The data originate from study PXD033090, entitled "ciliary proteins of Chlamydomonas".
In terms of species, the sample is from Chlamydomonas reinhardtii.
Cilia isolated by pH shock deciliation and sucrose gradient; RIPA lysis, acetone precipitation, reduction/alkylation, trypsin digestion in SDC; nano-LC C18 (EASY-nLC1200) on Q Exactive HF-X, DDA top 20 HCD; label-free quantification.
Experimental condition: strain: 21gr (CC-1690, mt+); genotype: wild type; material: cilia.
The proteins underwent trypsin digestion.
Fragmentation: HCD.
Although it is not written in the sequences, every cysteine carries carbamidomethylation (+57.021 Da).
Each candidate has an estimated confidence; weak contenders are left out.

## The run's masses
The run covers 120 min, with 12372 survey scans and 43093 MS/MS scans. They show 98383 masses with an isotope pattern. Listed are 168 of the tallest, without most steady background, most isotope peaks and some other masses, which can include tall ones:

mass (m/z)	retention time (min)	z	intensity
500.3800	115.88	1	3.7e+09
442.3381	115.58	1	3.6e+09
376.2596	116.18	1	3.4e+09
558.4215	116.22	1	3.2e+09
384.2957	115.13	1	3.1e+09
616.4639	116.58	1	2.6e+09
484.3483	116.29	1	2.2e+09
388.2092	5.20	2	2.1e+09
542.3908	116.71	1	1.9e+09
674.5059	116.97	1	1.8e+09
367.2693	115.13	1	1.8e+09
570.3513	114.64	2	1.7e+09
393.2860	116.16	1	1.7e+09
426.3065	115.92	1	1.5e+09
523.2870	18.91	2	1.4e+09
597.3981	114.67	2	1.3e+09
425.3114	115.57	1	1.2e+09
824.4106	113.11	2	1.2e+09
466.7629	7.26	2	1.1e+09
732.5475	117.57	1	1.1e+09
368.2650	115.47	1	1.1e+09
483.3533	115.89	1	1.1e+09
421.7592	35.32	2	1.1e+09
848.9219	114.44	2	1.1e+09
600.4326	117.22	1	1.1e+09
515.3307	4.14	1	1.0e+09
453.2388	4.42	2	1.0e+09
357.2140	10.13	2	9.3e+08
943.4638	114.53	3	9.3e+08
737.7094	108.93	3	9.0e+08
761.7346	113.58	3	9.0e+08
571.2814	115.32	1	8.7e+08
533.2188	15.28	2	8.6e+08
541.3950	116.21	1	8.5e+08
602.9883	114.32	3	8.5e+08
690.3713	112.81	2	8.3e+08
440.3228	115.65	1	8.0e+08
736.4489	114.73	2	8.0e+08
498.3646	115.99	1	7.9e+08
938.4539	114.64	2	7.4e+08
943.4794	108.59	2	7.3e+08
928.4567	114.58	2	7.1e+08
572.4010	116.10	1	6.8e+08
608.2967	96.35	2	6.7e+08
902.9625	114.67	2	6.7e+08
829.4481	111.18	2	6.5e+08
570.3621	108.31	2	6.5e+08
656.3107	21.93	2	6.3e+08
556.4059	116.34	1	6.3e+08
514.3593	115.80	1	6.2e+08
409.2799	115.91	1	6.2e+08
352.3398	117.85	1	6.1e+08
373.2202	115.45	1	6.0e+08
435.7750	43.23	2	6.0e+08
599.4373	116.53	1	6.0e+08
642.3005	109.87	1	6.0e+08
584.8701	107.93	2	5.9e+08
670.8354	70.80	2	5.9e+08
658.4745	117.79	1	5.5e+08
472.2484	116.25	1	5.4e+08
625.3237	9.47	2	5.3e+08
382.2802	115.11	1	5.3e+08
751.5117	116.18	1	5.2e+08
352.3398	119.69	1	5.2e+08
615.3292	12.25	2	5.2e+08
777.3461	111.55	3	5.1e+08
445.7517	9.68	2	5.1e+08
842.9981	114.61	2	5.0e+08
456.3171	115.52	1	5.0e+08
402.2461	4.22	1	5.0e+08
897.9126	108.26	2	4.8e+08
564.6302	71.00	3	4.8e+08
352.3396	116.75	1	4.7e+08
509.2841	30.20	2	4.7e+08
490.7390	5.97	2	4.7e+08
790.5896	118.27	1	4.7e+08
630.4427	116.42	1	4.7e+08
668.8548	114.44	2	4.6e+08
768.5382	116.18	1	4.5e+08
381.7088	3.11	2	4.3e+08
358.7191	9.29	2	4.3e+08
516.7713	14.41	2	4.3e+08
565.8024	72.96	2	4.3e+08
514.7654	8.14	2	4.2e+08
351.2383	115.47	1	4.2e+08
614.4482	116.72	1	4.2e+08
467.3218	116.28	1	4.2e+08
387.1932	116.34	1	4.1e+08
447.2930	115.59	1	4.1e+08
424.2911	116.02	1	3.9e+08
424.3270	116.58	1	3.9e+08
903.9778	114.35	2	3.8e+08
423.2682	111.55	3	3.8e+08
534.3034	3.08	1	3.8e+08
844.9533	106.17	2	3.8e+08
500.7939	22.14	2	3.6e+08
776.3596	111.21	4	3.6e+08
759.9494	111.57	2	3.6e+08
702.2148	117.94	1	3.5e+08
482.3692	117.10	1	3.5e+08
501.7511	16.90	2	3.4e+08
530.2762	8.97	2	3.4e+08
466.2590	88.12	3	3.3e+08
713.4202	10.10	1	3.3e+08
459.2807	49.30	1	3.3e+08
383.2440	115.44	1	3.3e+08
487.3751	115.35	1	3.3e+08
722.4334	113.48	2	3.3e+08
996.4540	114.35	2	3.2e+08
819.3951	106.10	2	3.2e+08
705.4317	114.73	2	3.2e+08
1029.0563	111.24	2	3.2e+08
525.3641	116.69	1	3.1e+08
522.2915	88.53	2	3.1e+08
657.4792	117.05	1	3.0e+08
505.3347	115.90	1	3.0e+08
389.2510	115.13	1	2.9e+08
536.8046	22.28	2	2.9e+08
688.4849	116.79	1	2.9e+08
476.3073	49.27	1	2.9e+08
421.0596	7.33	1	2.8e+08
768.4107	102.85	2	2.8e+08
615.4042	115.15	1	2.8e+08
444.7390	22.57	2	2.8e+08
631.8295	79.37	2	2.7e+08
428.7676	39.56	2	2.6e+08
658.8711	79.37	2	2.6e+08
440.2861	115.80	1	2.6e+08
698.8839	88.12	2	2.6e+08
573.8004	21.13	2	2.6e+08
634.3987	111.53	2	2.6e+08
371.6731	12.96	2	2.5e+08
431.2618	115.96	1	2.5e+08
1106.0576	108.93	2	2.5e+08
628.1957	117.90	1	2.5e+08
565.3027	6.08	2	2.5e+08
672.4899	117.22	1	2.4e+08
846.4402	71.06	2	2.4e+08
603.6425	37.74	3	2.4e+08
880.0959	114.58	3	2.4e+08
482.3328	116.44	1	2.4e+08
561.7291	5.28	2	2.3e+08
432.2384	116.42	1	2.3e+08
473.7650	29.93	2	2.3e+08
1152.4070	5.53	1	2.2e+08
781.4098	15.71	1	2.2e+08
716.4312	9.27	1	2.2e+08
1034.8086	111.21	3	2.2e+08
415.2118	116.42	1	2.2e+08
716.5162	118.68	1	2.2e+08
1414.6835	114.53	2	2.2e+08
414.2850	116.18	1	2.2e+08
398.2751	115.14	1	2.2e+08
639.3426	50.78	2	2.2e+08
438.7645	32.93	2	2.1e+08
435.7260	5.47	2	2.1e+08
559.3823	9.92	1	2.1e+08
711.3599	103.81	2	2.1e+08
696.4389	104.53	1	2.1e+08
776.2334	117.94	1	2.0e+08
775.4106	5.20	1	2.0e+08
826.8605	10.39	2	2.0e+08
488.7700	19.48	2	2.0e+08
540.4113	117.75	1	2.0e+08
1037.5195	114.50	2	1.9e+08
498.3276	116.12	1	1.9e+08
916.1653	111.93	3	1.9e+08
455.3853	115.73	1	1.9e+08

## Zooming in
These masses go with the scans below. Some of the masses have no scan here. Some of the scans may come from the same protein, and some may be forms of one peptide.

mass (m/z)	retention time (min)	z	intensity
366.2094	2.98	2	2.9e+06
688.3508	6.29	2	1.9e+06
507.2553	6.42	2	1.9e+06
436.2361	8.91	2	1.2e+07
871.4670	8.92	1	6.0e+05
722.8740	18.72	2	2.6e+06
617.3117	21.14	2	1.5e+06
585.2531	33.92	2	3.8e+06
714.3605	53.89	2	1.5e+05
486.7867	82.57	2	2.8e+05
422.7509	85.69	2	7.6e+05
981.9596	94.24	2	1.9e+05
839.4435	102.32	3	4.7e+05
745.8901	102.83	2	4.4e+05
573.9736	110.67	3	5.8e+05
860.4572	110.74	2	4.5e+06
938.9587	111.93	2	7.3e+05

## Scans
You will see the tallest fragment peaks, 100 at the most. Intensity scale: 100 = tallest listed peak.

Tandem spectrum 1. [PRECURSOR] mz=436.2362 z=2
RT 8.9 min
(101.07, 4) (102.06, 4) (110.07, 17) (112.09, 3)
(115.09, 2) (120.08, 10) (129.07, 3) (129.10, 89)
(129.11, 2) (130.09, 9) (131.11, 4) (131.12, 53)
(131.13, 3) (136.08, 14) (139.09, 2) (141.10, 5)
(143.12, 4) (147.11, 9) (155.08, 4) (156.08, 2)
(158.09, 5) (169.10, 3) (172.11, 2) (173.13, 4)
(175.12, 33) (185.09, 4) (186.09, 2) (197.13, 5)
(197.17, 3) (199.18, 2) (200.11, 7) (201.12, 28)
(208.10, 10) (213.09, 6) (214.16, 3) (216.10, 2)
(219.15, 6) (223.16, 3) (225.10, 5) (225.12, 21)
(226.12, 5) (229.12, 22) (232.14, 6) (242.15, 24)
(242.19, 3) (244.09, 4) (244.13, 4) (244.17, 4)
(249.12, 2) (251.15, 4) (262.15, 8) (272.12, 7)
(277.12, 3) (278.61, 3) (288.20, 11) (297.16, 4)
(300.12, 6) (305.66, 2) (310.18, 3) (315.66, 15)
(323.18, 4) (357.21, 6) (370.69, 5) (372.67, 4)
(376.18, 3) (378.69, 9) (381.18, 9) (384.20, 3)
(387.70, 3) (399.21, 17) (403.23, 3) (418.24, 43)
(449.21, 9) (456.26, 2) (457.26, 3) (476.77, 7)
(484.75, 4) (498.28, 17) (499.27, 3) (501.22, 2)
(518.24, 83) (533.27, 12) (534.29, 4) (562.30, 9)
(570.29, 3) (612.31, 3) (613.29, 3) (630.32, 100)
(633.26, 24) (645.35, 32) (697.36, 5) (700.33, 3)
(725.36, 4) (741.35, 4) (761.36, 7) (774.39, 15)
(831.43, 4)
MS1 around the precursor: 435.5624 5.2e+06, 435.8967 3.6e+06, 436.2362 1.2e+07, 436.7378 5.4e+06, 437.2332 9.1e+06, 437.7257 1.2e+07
Peak labels:
  101.07 Imm-Q
  112.09 Imm-R-NH3
  158.09 y1-NH3
  175.12 y1
  214.16 a2
  225.12 b2-NH3
  226.12 internal-SVG-H2O
  232.14 y2
  242.15 b2
  244.13 internal-SVG
  300.12 internal-PDS
  315.66 y6++
  370.69 y7-H2O++
  418.24 y4
  533.27 y5
  612.31 y6-H2O
  613.29 y6-NH3
  630.32 y6
  741.35 y7-NH3
Shortlist:
1. LQPDSVGR [95%]
From: Uncharacterized protein (CHLRE_12g517050v5, A8J6A9)
Likely interfering peptide: VEFVHSR (2+, m/z 437.23): b2 229.12, y2 262.15, b3 376.18, y3 399.21, y4 498.28, y5 645.35, y6 774.39

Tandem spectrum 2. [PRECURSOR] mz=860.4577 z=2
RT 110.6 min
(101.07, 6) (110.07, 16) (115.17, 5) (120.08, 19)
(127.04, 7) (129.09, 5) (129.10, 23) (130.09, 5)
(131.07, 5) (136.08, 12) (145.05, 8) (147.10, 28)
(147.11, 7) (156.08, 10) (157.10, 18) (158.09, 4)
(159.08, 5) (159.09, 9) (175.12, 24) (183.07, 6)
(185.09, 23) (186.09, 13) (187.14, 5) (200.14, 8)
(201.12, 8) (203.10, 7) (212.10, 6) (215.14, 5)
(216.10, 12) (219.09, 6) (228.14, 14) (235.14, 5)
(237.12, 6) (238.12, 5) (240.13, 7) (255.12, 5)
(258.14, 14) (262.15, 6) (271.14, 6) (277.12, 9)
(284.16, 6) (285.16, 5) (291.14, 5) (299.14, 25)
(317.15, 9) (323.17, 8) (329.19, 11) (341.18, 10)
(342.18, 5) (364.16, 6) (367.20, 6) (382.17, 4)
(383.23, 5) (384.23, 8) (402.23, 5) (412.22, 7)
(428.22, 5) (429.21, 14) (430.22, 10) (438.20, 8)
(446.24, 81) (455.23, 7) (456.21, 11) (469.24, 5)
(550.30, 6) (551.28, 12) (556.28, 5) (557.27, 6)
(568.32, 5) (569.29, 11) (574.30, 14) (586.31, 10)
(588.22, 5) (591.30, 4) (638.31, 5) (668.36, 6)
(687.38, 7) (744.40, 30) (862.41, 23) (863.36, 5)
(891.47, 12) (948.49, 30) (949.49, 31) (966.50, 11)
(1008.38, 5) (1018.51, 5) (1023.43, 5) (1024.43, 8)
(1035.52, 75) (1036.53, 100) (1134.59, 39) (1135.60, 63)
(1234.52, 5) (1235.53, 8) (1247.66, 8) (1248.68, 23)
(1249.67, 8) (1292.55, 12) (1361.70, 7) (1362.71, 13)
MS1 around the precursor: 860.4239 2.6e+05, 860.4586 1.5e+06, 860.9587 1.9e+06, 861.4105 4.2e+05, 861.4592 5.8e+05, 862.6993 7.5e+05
Peak labels:
  101.07 Imm-Q
  120.08 Imm-F
  129.10 a2
  157.10 b2
  158.09 y1-NH3
  175.12 y1
  240.13 b3-H2O
  258.14 b3
  262.15 y2
  299.14 internal-TTN-H2O
  317.15 internal-TTN
  341.18 b4-H2O
  429.21 y4-NH3
  446.24 y4
  455.23 b5-H2O
  456.21 b5-NH3
  556.28 y5-H2O
  557.27 y5-NH3
  568.32 b6-H2O
  569.29 b6-NH3
  574.30 y5
  586.31 b6
  668.36 b7-NH3
  687.38 y6
  744.40 y7
  891.47 y8
  948.49 y9
  949.49 y9 isotope
  1035.52 y10
  1134.59 y11
Shortlist:
1. GVTTNLVSGFGLQPSSR [99%]
From: Uncharacterized protein (CHLRE_12g517050v5, A8J6A9)

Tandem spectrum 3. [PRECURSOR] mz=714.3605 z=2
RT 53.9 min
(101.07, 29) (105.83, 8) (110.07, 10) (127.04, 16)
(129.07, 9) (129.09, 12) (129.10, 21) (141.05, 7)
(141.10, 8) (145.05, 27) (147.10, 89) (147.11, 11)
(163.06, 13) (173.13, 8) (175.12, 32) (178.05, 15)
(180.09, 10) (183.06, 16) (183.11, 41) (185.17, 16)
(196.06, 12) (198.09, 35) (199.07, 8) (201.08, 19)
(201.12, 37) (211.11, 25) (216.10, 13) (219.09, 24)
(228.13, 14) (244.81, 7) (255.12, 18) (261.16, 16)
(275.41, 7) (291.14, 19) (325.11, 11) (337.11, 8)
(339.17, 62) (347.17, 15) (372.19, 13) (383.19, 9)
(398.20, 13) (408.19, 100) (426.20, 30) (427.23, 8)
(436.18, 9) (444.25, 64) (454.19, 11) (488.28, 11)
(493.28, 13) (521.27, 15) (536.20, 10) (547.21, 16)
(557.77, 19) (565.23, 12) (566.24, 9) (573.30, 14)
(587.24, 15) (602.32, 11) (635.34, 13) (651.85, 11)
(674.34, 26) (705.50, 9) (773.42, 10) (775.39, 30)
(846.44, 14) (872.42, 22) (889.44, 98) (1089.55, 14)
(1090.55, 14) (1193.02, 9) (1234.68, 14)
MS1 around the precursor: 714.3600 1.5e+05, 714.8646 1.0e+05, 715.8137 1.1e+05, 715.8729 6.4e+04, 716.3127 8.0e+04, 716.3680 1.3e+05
Peak labels:
  101.07 Imm-Q
  173.13 internal-SI-CO
  175.12 y1
  183.11 a2
  198.09 internal-QS-H2O
  201.12 internal-SI
  211.11 b2
  216.10 internal-QS
  228.13 internal-VQ
  339.17 b3
  398.20 a4
  408.19 b4-H2O
  426.20 b4
  427.23 y4-NH3
  444.25 y4
  521.27 b5-H2O
  573.30 y5
  674.34 y6
  775.39 y7
  872.42 y8-NH3
  889.44 y8
  1089.55 y10
  1090.55 y10 isotope
Shortlist:
1. [Gln->pyro-Glu]-QVQSINTTEPTAR [99%]
From: Uncharacterized protein (CHLRE_12g517050v5, A8J6A9)

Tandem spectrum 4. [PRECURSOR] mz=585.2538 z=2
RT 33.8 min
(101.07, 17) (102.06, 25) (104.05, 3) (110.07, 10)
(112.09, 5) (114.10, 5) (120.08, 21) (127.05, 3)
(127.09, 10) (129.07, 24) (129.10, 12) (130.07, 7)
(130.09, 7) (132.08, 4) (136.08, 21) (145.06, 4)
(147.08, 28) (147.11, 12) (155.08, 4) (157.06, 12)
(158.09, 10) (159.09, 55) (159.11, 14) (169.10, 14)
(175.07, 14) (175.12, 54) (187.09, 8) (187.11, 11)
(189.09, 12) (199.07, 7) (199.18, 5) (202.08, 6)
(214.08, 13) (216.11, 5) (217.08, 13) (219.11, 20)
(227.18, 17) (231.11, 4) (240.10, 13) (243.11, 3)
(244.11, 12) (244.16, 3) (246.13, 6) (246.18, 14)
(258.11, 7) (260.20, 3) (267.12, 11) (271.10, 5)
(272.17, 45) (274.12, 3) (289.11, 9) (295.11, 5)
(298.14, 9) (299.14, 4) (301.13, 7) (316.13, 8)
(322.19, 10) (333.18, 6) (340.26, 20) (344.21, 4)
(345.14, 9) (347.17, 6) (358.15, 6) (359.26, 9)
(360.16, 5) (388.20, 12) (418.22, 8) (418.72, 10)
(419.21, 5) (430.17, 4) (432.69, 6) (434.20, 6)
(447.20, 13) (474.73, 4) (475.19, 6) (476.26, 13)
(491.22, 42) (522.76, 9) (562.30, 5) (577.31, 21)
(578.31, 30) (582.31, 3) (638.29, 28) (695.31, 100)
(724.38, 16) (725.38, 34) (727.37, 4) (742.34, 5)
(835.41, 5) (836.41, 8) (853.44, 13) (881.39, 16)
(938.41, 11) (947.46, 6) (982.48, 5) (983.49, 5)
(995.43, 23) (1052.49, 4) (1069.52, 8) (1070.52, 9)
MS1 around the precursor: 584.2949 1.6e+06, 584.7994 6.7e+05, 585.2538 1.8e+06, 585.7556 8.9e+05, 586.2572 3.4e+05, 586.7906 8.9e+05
Peak labels:
  112.09 Imm-R-NH3
  120.08 Imm-F
  147.08 a2
  157.06 b2-H2O
  158.09 y1-NH3
  159.09 Imm-W
  175.07 b2
  175.12 y1
  202.08 internal-SGG
  214.08 b3-H2O
  271.10 b4-H2O
  289.11 b4
  301.13 internal-GGW
  347.17 y3
  358.15 internal-GGWG
  432.69 y8-NH3++
  434.20 y4
  447.20 a5
  475.19 b5
  491.22 y5
  638.29 y6
  695.31 y7
  881.39 y8
  938.41 y9
  995.43 y10
Shortlist:
1. SSGGWGFGSGDR [99%]
From: Uncharacterized protein (CHLRE_12g517050v5, A8J6A9)

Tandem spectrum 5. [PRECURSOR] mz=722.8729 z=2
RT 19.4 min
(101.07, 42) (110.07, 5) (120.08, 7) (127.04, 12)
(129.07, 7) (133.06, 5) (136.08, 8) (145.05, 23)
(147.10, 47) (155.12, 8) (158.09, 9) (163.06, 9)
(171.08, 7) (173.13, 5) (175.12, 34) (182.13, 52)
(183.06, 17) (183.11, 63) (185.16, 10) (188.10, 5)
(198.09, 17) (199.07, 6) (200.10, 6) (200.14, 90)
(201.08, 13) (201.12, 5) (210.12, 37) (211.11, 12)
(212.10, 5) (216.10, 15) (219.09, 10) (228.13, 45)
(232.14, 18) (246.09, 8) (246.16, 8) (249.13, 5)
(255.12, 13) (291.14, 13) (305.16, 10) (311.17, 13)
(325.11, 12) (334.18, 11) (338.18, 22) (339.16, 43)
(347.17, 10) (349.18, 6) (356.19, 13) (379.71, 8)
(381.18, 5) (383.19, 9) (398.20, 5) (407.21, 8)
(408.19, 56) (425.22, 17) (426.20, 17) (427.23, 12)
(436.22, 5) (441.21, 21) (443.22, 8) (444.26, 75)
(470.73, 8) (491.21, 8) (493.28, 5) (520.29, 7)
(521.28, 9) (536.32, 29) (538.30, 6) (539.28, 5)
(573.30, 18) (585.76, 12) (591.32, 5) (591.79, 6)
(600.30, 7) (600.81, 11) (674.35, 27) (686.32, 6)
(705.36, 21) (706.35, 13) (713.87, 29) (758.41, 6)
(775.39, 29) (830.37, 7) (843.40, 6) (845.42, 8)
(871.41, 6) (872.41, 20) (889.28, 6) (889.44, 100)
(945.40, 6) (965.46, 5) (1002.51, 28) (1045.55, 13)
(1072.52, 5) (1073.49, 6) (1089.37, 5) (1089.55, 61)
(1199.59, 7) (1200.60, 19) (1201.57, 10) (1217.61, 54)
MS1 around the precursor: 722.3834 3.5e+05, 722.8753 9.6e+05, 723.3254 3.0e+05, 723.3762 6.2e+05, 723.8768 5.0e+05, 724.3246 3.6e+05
Compared with scan 3, the neutral mass is about 17.02 Da heavier. Recurring here: scan 3's y1, y4, y5, y6, y7, y8 and y10. Shifted by that mass: scan 3's b2 to 228.13, b3 to 356.19, b4 to 443.22.
Peak labels:
  101.07 a1
  158.09 y1-NH3
  173.13 internal-SI-CO
  175.12 y1
  183.11 internal-SI-H2O
  188.10 internal-QS-CO
  198.09 internal-QS-H2O
  200.14 a2
  201.12 internal-SI
  210.12 b2-H2O
  211.11 b2-NH3
  216.10 internal-QS
  228.13 b2
  246.16 y2
  338.18 b3-H2O
  339.16 b3-NH3
  356.19 b3
  425.22 b4-H2O
  426.20 b4-NH3
  427.23 y4-NH3
  443.22 b4
  444.26 y4
  538.30 b5-H2O
  539.28 b5-NH3
  573.30 y5
  600.30 y11-H2O++
  674.35 y6
  713.87 parent-H2O++
  775.39 y7
  872.41 y8-NH3
  889.44 y8
  1002.51 y9
  1072.52 y10-NH3
  1089.55 y10
  1199.59 b11
  1200.60 y11-NH3
  1217.61 y11
Shortlist:
1. QVQSINTTEPTAR [99%]
From: Uncharacterized protein (CHLRE_12g517050v5, A8J6A9)

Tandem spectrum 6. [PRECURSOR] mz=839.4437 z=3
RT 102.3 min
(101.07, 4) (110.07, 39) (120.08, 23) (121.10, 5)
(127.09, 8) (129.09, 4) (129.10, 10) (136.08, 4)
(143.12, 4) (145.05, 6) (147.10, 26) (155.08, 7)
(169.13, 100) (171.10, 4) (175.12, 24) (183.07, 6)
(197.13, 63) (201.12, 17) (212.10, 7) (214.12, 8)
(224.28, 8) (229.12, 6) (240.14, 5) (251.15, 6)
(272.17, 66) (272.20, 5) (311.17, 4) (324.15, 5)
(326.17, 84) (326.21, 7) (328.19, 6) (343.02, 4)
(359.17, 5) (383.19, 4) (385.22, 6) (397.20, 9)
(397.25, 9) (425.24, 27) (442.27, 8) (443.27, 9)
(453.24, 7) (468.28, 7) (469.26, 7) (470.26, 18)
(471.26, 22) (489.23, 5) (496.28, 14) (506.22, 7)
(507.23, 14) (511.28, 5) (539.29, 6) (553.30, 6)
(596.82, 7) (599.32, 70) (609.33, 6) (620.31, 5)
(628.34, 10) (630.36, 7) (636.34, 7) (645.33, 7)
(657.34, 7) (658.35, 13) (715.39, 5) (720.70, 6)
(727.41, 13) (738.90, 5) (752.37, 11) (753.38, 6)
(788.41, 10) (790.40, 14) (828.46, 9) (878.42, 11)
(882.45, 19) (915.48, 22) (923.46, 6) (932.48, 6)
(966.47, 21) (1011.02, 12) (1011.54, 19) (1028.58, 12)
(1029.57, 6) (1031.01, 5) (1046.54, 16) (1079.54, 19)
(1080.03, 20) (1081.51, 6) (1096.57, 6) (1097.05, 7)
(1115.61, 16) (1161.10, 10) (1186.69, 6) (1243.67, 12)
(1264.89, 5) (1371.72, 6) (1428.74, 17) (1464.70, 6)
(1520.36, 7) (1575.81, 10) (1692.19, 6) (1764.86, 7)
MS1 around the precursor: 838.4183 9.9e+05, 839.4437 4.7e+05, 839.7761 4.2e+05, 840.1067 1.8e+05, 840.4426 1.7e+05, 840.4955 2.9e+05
Peak labels:
  101.07 Imm-Q
  120.08 Imm-F
  169.13 a2
  175.12 y1
  197.13 b2
  201.12 internal-TV
  229.12 internal-VE
  272.17 y2
  326.17 b3
  328.19 internal-VEV
  425.24 b4
  468.28 a5
  496.28 b5
  553.30 b6
  599.32 y5
  636.34 b7-H2O
  727.41 y6
  788.41 y14++
  828.46 y7
  882.45 y16++
  915.48 y8
  1011.02 y19++
  1011.54 y9-NH3
  1028.58 y9
  1046.54 y20++
  1115.61 y10
  1243.67 y11
  1371.72 y12
  1428.74 y13
  1575.81 y14
Shortlist:
1. PVEVAGTVSTFGQQSLSTKPTEPR [99%]
From: Uncharacterized protein (CHLRE_12g517050v5, A8J6A9)

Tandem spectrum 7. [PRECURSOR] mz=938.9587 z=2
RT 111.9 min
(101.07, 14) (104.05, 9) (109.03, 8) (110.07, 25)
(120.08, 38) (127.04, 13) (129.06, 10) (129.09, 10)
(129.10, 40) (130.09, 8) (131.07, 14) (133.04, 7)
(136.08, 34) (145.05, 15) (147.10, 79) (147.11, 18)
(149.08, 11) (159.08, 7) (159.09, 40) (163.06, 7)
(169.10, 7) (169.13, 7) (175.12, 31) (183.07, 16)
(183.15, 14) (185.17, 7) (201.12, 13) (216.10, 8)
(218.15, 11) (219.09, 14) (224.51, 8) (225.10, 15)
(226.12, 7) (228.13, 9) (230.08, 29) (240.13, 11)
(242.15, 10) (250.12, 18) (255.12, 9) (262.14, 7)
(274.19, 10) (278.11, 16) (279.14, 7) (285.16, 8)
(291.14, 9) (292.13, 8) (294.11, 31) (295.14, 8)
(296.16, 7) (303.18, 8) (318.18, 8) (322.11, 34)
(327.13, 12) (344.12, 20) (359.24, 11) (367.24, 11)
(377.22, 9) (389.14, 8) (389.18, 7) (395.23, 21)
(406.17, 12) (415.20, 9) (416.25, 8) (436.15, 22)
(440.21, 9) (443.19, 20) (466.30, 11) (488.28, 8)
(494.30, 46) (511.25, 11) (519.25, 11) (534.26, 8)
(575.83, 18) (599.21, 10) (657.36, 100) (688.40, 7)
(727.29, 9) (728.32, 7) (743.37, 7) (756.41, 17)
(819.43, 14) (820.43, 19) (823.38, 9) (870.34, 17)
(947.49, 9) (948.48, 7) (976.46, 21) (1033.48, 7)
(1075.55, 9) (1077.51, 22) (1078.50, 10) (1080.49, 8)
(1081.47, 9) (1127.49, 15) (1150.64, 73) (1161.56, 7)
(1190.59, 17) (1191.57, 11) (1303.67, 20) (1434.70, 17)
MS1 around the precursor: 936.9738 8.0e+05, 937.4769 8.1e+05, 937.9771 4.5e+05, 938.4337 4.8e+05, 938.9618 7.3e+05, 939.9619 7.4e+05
Peak labels:
  101.07 Imm-Q
  104.05 Imm-M
  175.12 y1
  230.08 b2
  303.18 y2
  344.12 b3
  415.20 y3-NH3
  443.19 b4
  519.25 y4
  743.37 y6-H2O
  976.46 y8
  1077.51 y9
  1190.59 y10
  1303.67 y11
  1434.70 y12
Shortlist:
1. DNNVMLLTSQLESEQR [99%]
From: Uncharacterized protein (CHLRE_14g623350v5, A0A2K3CY58)

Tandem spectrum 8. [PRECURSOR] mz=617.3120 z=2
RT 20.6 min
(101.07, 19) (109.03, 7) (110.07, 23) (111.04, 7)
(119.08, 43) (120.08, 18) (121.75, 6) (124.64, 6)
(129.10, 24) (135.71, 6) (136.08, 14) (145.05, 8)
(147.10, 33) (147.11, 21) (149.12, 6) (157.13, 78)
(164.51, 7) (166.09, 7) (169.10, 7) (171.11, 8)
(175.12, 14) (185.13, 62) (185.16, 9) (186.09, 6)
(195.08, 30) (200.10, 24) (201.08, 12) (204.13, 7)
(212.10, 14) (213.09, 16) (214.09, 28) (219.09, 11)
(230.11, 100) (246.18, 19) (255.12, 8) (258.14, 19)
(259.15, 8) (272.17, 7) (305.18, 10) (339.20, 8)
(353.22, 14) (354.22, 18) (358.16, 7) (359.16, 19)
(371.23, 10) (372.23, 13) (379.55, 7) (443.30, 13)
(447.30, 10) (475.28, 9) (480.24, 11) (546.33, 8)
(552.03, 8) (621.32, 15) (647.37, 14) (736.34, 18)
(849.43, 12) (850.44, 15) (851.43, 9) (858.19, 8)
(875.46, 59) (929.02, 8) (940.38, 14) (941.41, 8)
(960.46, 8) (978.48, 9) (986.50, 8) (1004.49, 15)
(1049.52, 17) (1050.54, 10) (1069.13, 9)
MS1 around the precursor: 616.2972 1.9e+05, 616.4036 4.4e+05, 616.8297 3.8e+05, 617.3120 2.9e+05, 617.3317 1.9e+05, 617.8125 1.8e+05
Peak labels:
  101.07 Imm-Q
  129.10 y1-H2O
  147.11 y1
  212.10 b2-H2O
  213.09 b2-NH3
  230.11 b2
  359.16 b3
  371.23 y3-NH3
  475.28 y4
  546.33 y5
  647.37 y6
  875.46 y8
  986.50 y9-H2O
Shortlist:
1. TQEPMTASQLK [99%]
From: DC-UbP/UBTD2 N-terminal domain-containing protein (CHLRE_12g538950v5, A0A2K3D5C8)

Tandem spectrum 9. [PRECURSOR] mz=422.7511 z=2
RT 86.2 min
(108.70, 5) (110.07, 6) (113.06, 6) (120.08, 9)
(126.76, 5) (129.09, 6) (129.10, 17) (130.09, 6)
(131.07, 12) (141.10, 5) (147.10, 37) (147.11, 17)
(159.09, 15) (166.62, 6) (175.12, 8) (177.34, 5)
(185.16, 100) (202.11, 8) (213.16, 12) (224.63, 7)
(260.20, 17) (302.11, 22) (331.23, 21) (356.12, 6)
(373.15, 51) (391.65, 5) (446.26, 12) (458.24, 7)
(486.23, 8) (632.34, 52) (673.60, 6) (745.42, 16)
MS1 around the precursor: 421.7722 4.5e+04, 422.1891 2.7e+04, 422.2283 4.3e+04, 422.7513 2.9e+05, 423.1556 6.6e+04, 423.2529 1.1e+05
Peak labels:
  129.10 y1-H2O
  130.09 y1-NH3
  147.11 y1
  159.09 Imm-W
  185.16 a2
  213.16 b2
  260.20 y2
  302.11 internal-WD
  331.23 y3
  373.15 internal-WDA
  446.26 y4
  486.23 internal-IWDA
  632.34 y5
  745.42 y6
Shortlist:
1. VIWDALK [99%]
From: DC-UbP/UBTD2 N-terminal domain-containing protein (CHLRE_12g538950v5, A0A2K3D5C8)

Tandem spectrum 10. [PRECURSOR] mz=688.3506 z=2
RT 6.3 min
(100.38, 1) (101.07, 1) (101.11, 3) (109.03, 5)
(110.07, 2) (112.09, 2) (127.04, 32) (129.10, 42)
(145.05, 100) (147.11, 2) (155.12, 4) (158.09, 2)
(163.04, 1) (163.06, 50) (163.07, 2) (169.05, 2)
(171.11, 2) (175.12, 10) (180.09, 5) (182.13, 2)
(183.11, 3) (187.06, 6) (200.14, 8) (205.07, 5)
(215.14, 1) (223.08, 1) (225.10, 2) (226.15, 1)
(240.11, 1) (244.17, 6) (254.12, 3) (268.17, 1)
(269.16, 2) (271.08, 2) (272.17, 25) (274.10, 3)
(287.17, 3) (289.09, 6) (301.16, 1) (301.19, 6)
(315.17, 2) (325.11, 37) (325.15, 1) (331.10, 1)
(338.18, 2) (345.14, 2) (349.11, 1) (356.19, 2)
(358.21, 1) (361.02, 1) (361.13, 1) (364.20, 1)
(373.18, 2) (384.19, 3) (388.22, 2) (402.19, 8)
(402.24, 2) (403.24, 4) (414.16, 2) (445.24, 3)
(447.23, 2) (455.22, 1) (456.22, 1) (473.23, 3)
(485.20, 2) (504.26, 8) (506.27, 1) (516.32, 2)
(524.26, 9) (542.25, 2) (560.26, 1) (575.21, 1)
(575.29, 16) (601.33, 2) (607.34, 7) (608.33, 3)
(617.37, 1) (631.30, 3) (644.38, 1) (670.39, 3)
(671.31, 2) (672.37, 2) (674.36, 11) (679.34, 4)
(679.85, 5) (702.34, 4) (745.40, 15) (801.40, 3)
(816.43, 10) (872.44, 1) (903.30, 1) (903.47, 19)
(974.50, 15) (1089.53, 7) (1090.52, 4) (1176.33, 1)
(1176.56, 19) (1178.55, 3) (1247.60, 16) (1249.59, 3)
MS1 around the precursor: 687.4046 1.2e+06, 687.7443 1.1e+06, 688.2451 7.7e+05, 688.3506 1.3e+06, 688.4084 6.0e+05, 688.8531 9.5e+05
Peak labels:
  101.07 Imm-Q
  101.11 a1
  112.09 Imm-R-NH3
  158.09 y1-NH3
  175.12 y1
  182.13 b2-H2O
  183.11 b2-NH3
  200.14 b2
  301.19 b3
  388.22 b4
  445.24 b5
  679.34 parent-H2O++
  679.85 parent-H2O++ isotope
  816.43 b10
  1176.56 y13
  1247.60 y14
Shortlist:
1. KATSGLSGGGAAQDR [75%]
From: Polycystin cation channel PKD1/PKD2 domain-containing protein (CHLRE_07g314050v5, A0A2K3DIK3), if the peptide is right

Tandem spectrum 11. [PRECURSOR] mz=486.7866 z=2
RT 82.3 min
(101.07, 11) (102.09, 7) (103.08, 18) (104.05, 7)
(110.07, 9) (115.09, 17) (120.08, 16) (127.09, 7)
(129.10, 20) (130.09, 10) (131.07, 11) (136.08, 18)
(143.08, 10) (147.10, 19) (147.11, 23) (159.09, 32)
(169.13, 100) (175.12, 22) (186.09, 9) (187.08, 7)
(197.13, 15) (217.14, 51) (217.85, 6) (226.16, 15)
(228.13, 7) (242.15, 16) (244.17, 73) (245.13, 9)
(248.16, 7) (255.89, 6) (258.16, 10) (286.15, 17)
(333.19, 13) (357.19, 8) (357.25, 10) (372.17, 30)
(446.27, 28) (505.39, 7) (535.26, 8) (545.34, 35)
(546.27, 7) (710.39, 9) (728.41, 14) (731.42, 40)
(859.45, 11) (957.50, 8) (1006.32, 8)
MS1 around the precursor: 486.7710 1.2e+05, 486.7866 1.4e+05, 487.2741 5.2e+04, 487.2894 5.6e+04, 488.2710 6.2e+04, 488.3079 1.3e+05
Peak labels:
  115.09 a2
  143.08 b2
  159.09 Imm-W
  175.12 y1
  242.15 b3
  258.16 y2-H2O
  333.19 y3
  357.19 internal-AVW
  446.27 y4
  545.34 y5
  731.42 y6
Shortlist:
1. AAVWVLGTR [95%]
From: PAS domain-containing protein (CHLRE_13g587550v5, A0A2K3D0V2)

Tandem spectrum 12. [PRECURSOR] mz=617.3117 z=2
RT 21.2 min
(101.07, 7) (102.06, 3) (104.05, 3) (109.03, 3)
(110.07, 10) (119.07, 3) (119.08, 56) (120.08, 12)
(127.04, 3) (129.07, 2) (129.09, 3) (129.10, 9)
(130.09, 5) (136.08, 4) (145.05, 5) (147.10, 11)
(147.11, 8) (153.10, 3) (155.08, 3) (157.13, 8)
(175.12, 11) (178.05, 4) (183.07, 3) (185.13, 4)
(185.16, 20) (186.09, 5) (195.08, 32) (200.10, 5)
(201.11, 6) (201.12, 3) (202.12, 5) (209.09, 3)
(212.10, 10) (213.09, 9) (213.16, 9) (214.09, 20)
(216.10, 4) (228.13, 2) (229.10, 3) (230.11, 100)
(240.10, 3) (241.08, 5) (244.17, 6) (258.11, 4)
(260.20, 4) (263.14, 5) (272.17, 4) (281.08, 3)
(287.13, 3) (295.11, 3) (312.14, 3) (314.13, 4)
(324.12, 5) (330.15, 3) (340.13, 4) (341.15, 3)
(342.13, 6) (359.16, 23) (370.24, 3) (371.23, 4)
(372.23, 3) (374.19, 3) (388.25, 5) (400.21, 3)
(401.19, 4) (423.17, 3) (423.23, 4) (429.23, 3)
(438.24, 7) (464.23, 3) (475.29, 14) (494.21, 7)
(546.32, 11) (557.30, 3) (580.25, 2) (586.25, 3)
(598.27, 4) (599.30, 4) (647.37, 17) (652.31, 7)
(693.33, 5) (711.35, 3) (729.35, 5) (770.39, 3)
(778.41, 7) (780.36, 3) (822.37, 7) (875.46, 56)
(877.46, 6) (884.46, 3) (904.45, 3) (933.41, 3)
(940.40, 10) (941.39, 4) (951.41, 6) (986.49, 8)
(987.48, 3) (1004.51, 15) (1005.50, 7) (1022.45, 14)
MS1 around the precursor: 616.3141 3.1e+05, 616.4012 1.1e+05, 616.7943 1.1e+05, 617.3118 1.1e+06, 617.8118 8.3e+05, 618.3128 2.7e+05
The same precursor as scan 8. The peaks in common include that scan's b2, b3, y1, y4, y5, y6 and y8.
Peak labels:
  101.07 Imm-Q
  102.06 Imm-E
  104.05 Imm-M
  129.10 y1-H2O
  130.09 y1-NH3
  147.11 y1
  201.11 internal-PM-CO
  202.12 a2
  212.10 b2-H2O
  213.09 b2-NH3
  216.10 internal-SQ
  229.10 internal-PM
  230.11 b2
  240.10 internal-QE-H2O
  258.11 internal-QE
  260.20 y2
  287.13 internal-ASQ
  312.14 internal-PMT-H2O
  330.15 internal-PMT
  341.15 b3-H2O
  342.13 b3-NH3
  359.16 b3
  370.24 y3-H2O
  371.23 y3-NH3
  388.25 y3
  401.19 internal-PMTA
  429.23 y8-H2O++
  438.24 y8++
  475.29 y4
  546.32 y5
  647.37 y6
  778.41 y7
  875.46 y8
  986.49 y9-H2O
  987.48 y9-NH3
  1004.51 y9
Shortlist:
1. TQEPMTASQLK [99%]
From: DC-UbP/UBTD2 N-terminal domain-containing protein (CHLRE_12g538950v5, A0A2K3D5C8)

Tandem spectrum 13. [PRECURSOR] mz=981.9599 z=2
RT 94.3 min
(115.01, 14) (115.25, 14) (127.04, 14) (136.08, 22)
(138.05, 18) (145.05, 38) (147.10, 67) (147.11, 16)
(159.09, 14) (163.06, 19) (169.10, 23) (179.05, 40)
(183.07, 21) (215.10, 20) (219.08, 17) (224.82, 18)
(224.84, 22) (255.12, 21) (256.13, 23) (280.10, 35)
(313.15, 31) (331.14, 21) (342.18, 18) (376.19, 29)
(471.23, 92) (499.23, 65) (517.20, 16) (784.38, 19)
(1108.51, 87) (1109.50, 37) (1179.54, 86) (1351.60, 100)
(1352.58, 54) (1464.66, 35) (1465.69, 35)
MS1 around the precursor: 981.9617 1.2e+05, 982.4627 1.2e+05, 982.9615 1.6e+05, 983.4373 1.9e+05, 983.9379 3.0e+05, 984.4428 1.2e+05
Peak labels:
  136.08 Imm-Y
  159.09 Imm-W
  169.10 b2
  256.13 b3
  313.15 b4
  331.14 internal-SGW
  376.19 y4
  471.23 a5
  499.23 b5
  784.38 b8
  1108.51 y10
  1179.54 y11
  1351.60 y13
  1464.66 y14
Shortlist:
1. PASGWIGDAPTYSFHGGSR [90%]
From: Uncharacterized protein (CHLRE_12g517050v5, A8J6A9)

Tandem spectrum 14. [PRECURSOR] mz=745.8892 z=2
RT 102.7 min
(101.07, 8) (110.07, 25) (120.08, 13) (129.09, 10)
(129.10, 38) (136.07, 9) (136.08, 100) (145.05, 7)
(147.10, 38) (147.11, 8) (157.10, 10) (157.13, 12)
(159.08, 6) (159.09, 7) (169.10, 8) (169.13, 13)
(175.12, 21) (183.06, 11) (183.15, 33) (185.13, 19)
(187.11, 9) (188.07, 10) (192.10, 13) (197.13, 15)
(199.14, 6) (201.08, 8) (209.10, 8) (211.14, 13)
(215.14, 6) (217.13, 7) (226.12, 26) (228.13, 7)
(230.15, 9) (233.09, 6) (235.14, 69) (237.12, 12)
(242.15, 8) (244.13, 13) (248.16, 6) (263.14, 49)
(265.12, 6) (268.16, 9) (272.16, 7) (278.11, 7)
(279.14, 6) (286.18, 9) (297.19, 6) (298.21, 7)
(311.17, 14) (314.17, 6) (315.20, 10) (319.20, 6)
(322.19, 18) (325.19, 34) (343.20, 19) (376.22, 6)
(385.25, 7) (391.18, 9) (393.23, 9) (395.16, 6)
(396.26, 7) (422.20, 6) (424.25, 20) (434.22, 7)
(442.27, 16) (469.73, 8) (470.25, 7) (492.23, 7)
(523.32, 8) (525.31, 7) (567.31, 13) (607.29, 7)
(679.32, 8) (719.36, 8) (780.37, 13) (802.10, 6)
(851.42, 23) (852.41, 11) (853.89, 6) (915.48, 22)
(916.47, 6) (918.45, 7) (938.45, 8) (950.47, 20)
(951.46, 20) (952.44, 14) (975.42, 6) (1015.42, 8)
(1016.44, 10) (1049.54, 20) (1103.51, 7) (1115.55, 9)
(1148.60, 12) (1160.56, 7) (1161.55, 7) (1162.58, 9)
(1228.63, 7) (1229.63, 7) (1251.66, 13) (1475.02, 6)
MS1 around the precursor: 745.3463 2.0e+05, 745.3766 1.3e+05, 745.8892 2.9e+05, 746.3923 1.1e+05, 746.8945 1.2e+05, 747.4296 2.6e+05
Peak labels:
  136.08 Imm-Y
  235.14 a2
  263.14 b2
  311.17 internal-PVN
  314.17 internal-LAE
  376.22 b3
  391.18 y3
  424.25 internal-PVNL
  492.23 y4
  525.31 internal-PVNLT
  719.36 y6
  915.48 y8
  1115.55 y10
  1228.63 y11
  1229.63 y11 isotope
Shortlist:
1. YVLAEPVNLTKDE [55%]
From: DC-UbP/UBTD2 N-terminal domain-containing protein (CHLRE_12g538950v5, A0A2K3D5C8), if the peptide is right
Likely interfering peptide: GVSVVVVATSSADATK (2+, m/z 745.91): y1 147.11, b2 157.10, b3 244.13, y2 248.16, y3 319.20, b4 343.20, y4 434.22, b5 442.27, y7 679.32, y8 780.37, y10 950.47

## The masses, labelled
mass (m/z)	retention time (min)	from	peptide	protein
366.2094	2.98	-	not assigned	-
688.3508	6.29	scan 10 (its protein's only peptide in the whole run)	KATSGLSGGGAAQDR (uncertain)	Polycystin cation channel PKD1/PKD2 domain-containing protein (A0A2K3DIK3), if the peptide is right (rests on one peptide)
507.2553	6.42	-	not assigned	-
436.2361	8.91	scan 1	LQPDSVGR	Uncharacterized protein (A8J6A9)
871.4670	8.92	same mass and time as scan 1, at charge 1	LQPDSVGR	Uncharacterized protein (A8J6A9)
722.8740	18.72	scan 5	QVQSINTTEPTAR	Uncharacterized protein (A8J6A9)
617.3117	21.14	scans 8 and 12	TQEPMTASQLK	DC-UbP/UBTD2 N-terminal domain-containing protein (A0A2K3D5C8)
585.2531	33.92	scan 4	SSGGWGFGSGDR	Uncharacterized protein (A8J6A9)
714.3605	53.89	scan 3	[Gln->pyro-Glu]-QVQSINTTEPTAR	Uncharacterized protein (A8J6A9)
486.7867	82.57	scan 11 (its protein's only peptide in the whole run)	AAVWVLGTR	PAS domain-containing protein (A0A2K3D0V2) (rests on one peptide)
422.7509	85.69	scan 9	VIWDALK	DC-UbP/UBTD2 N-terminal domain-containing protein (A0A2K3D5C8)
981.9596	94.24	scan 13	PASGWIGDAPTYSFHGGSR	Uncharacterized protein (A8J6A9)
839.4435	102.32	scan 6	PVEVAGTVSTFGQQSLSTKPTEPR	Uncharacterized protein (A8J6A9)
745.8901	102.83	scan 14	YVLAEPVNLTKDE (uncertain)	DC-UbP/UBTD2 N-terminal domain-containing protein (A0A2K3D5C8), if the peptide is right
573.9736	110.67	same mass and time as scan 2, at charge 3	GVTTNLVSGFGLQPSSR	Uncharacterized protein (A8J6A9)
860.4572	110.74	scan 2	GVTTNLVSGFGLQPSSR	Uncharacterized protein (A8J6A9)
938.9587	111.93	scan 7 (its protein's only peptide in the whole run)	DNNVMLLTSQLESEQR	Uncharacterized protein (A0A2K3CY58) (rests on one peptide)

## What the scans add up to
- Scans 1, 2, 3, 4, 5, 6 and 13: 6 peptides of Uncharacterized protein (CHLRE_12g517050v5, A8J6A9). These scans cover residues 2-25, 53-69, 123-143, 167-185 and 275-286 of its 310 residues.
- Scans 8, 9 and 12: 2 peptides of DC-UbP/UBTD2 N-terminal domain-containing protein (CHLRE_12g538950v5, A0A2K3D5C8). These scans cover residues 39-49 and 67-73 of its 127 residues. Scan 14 may belong here too.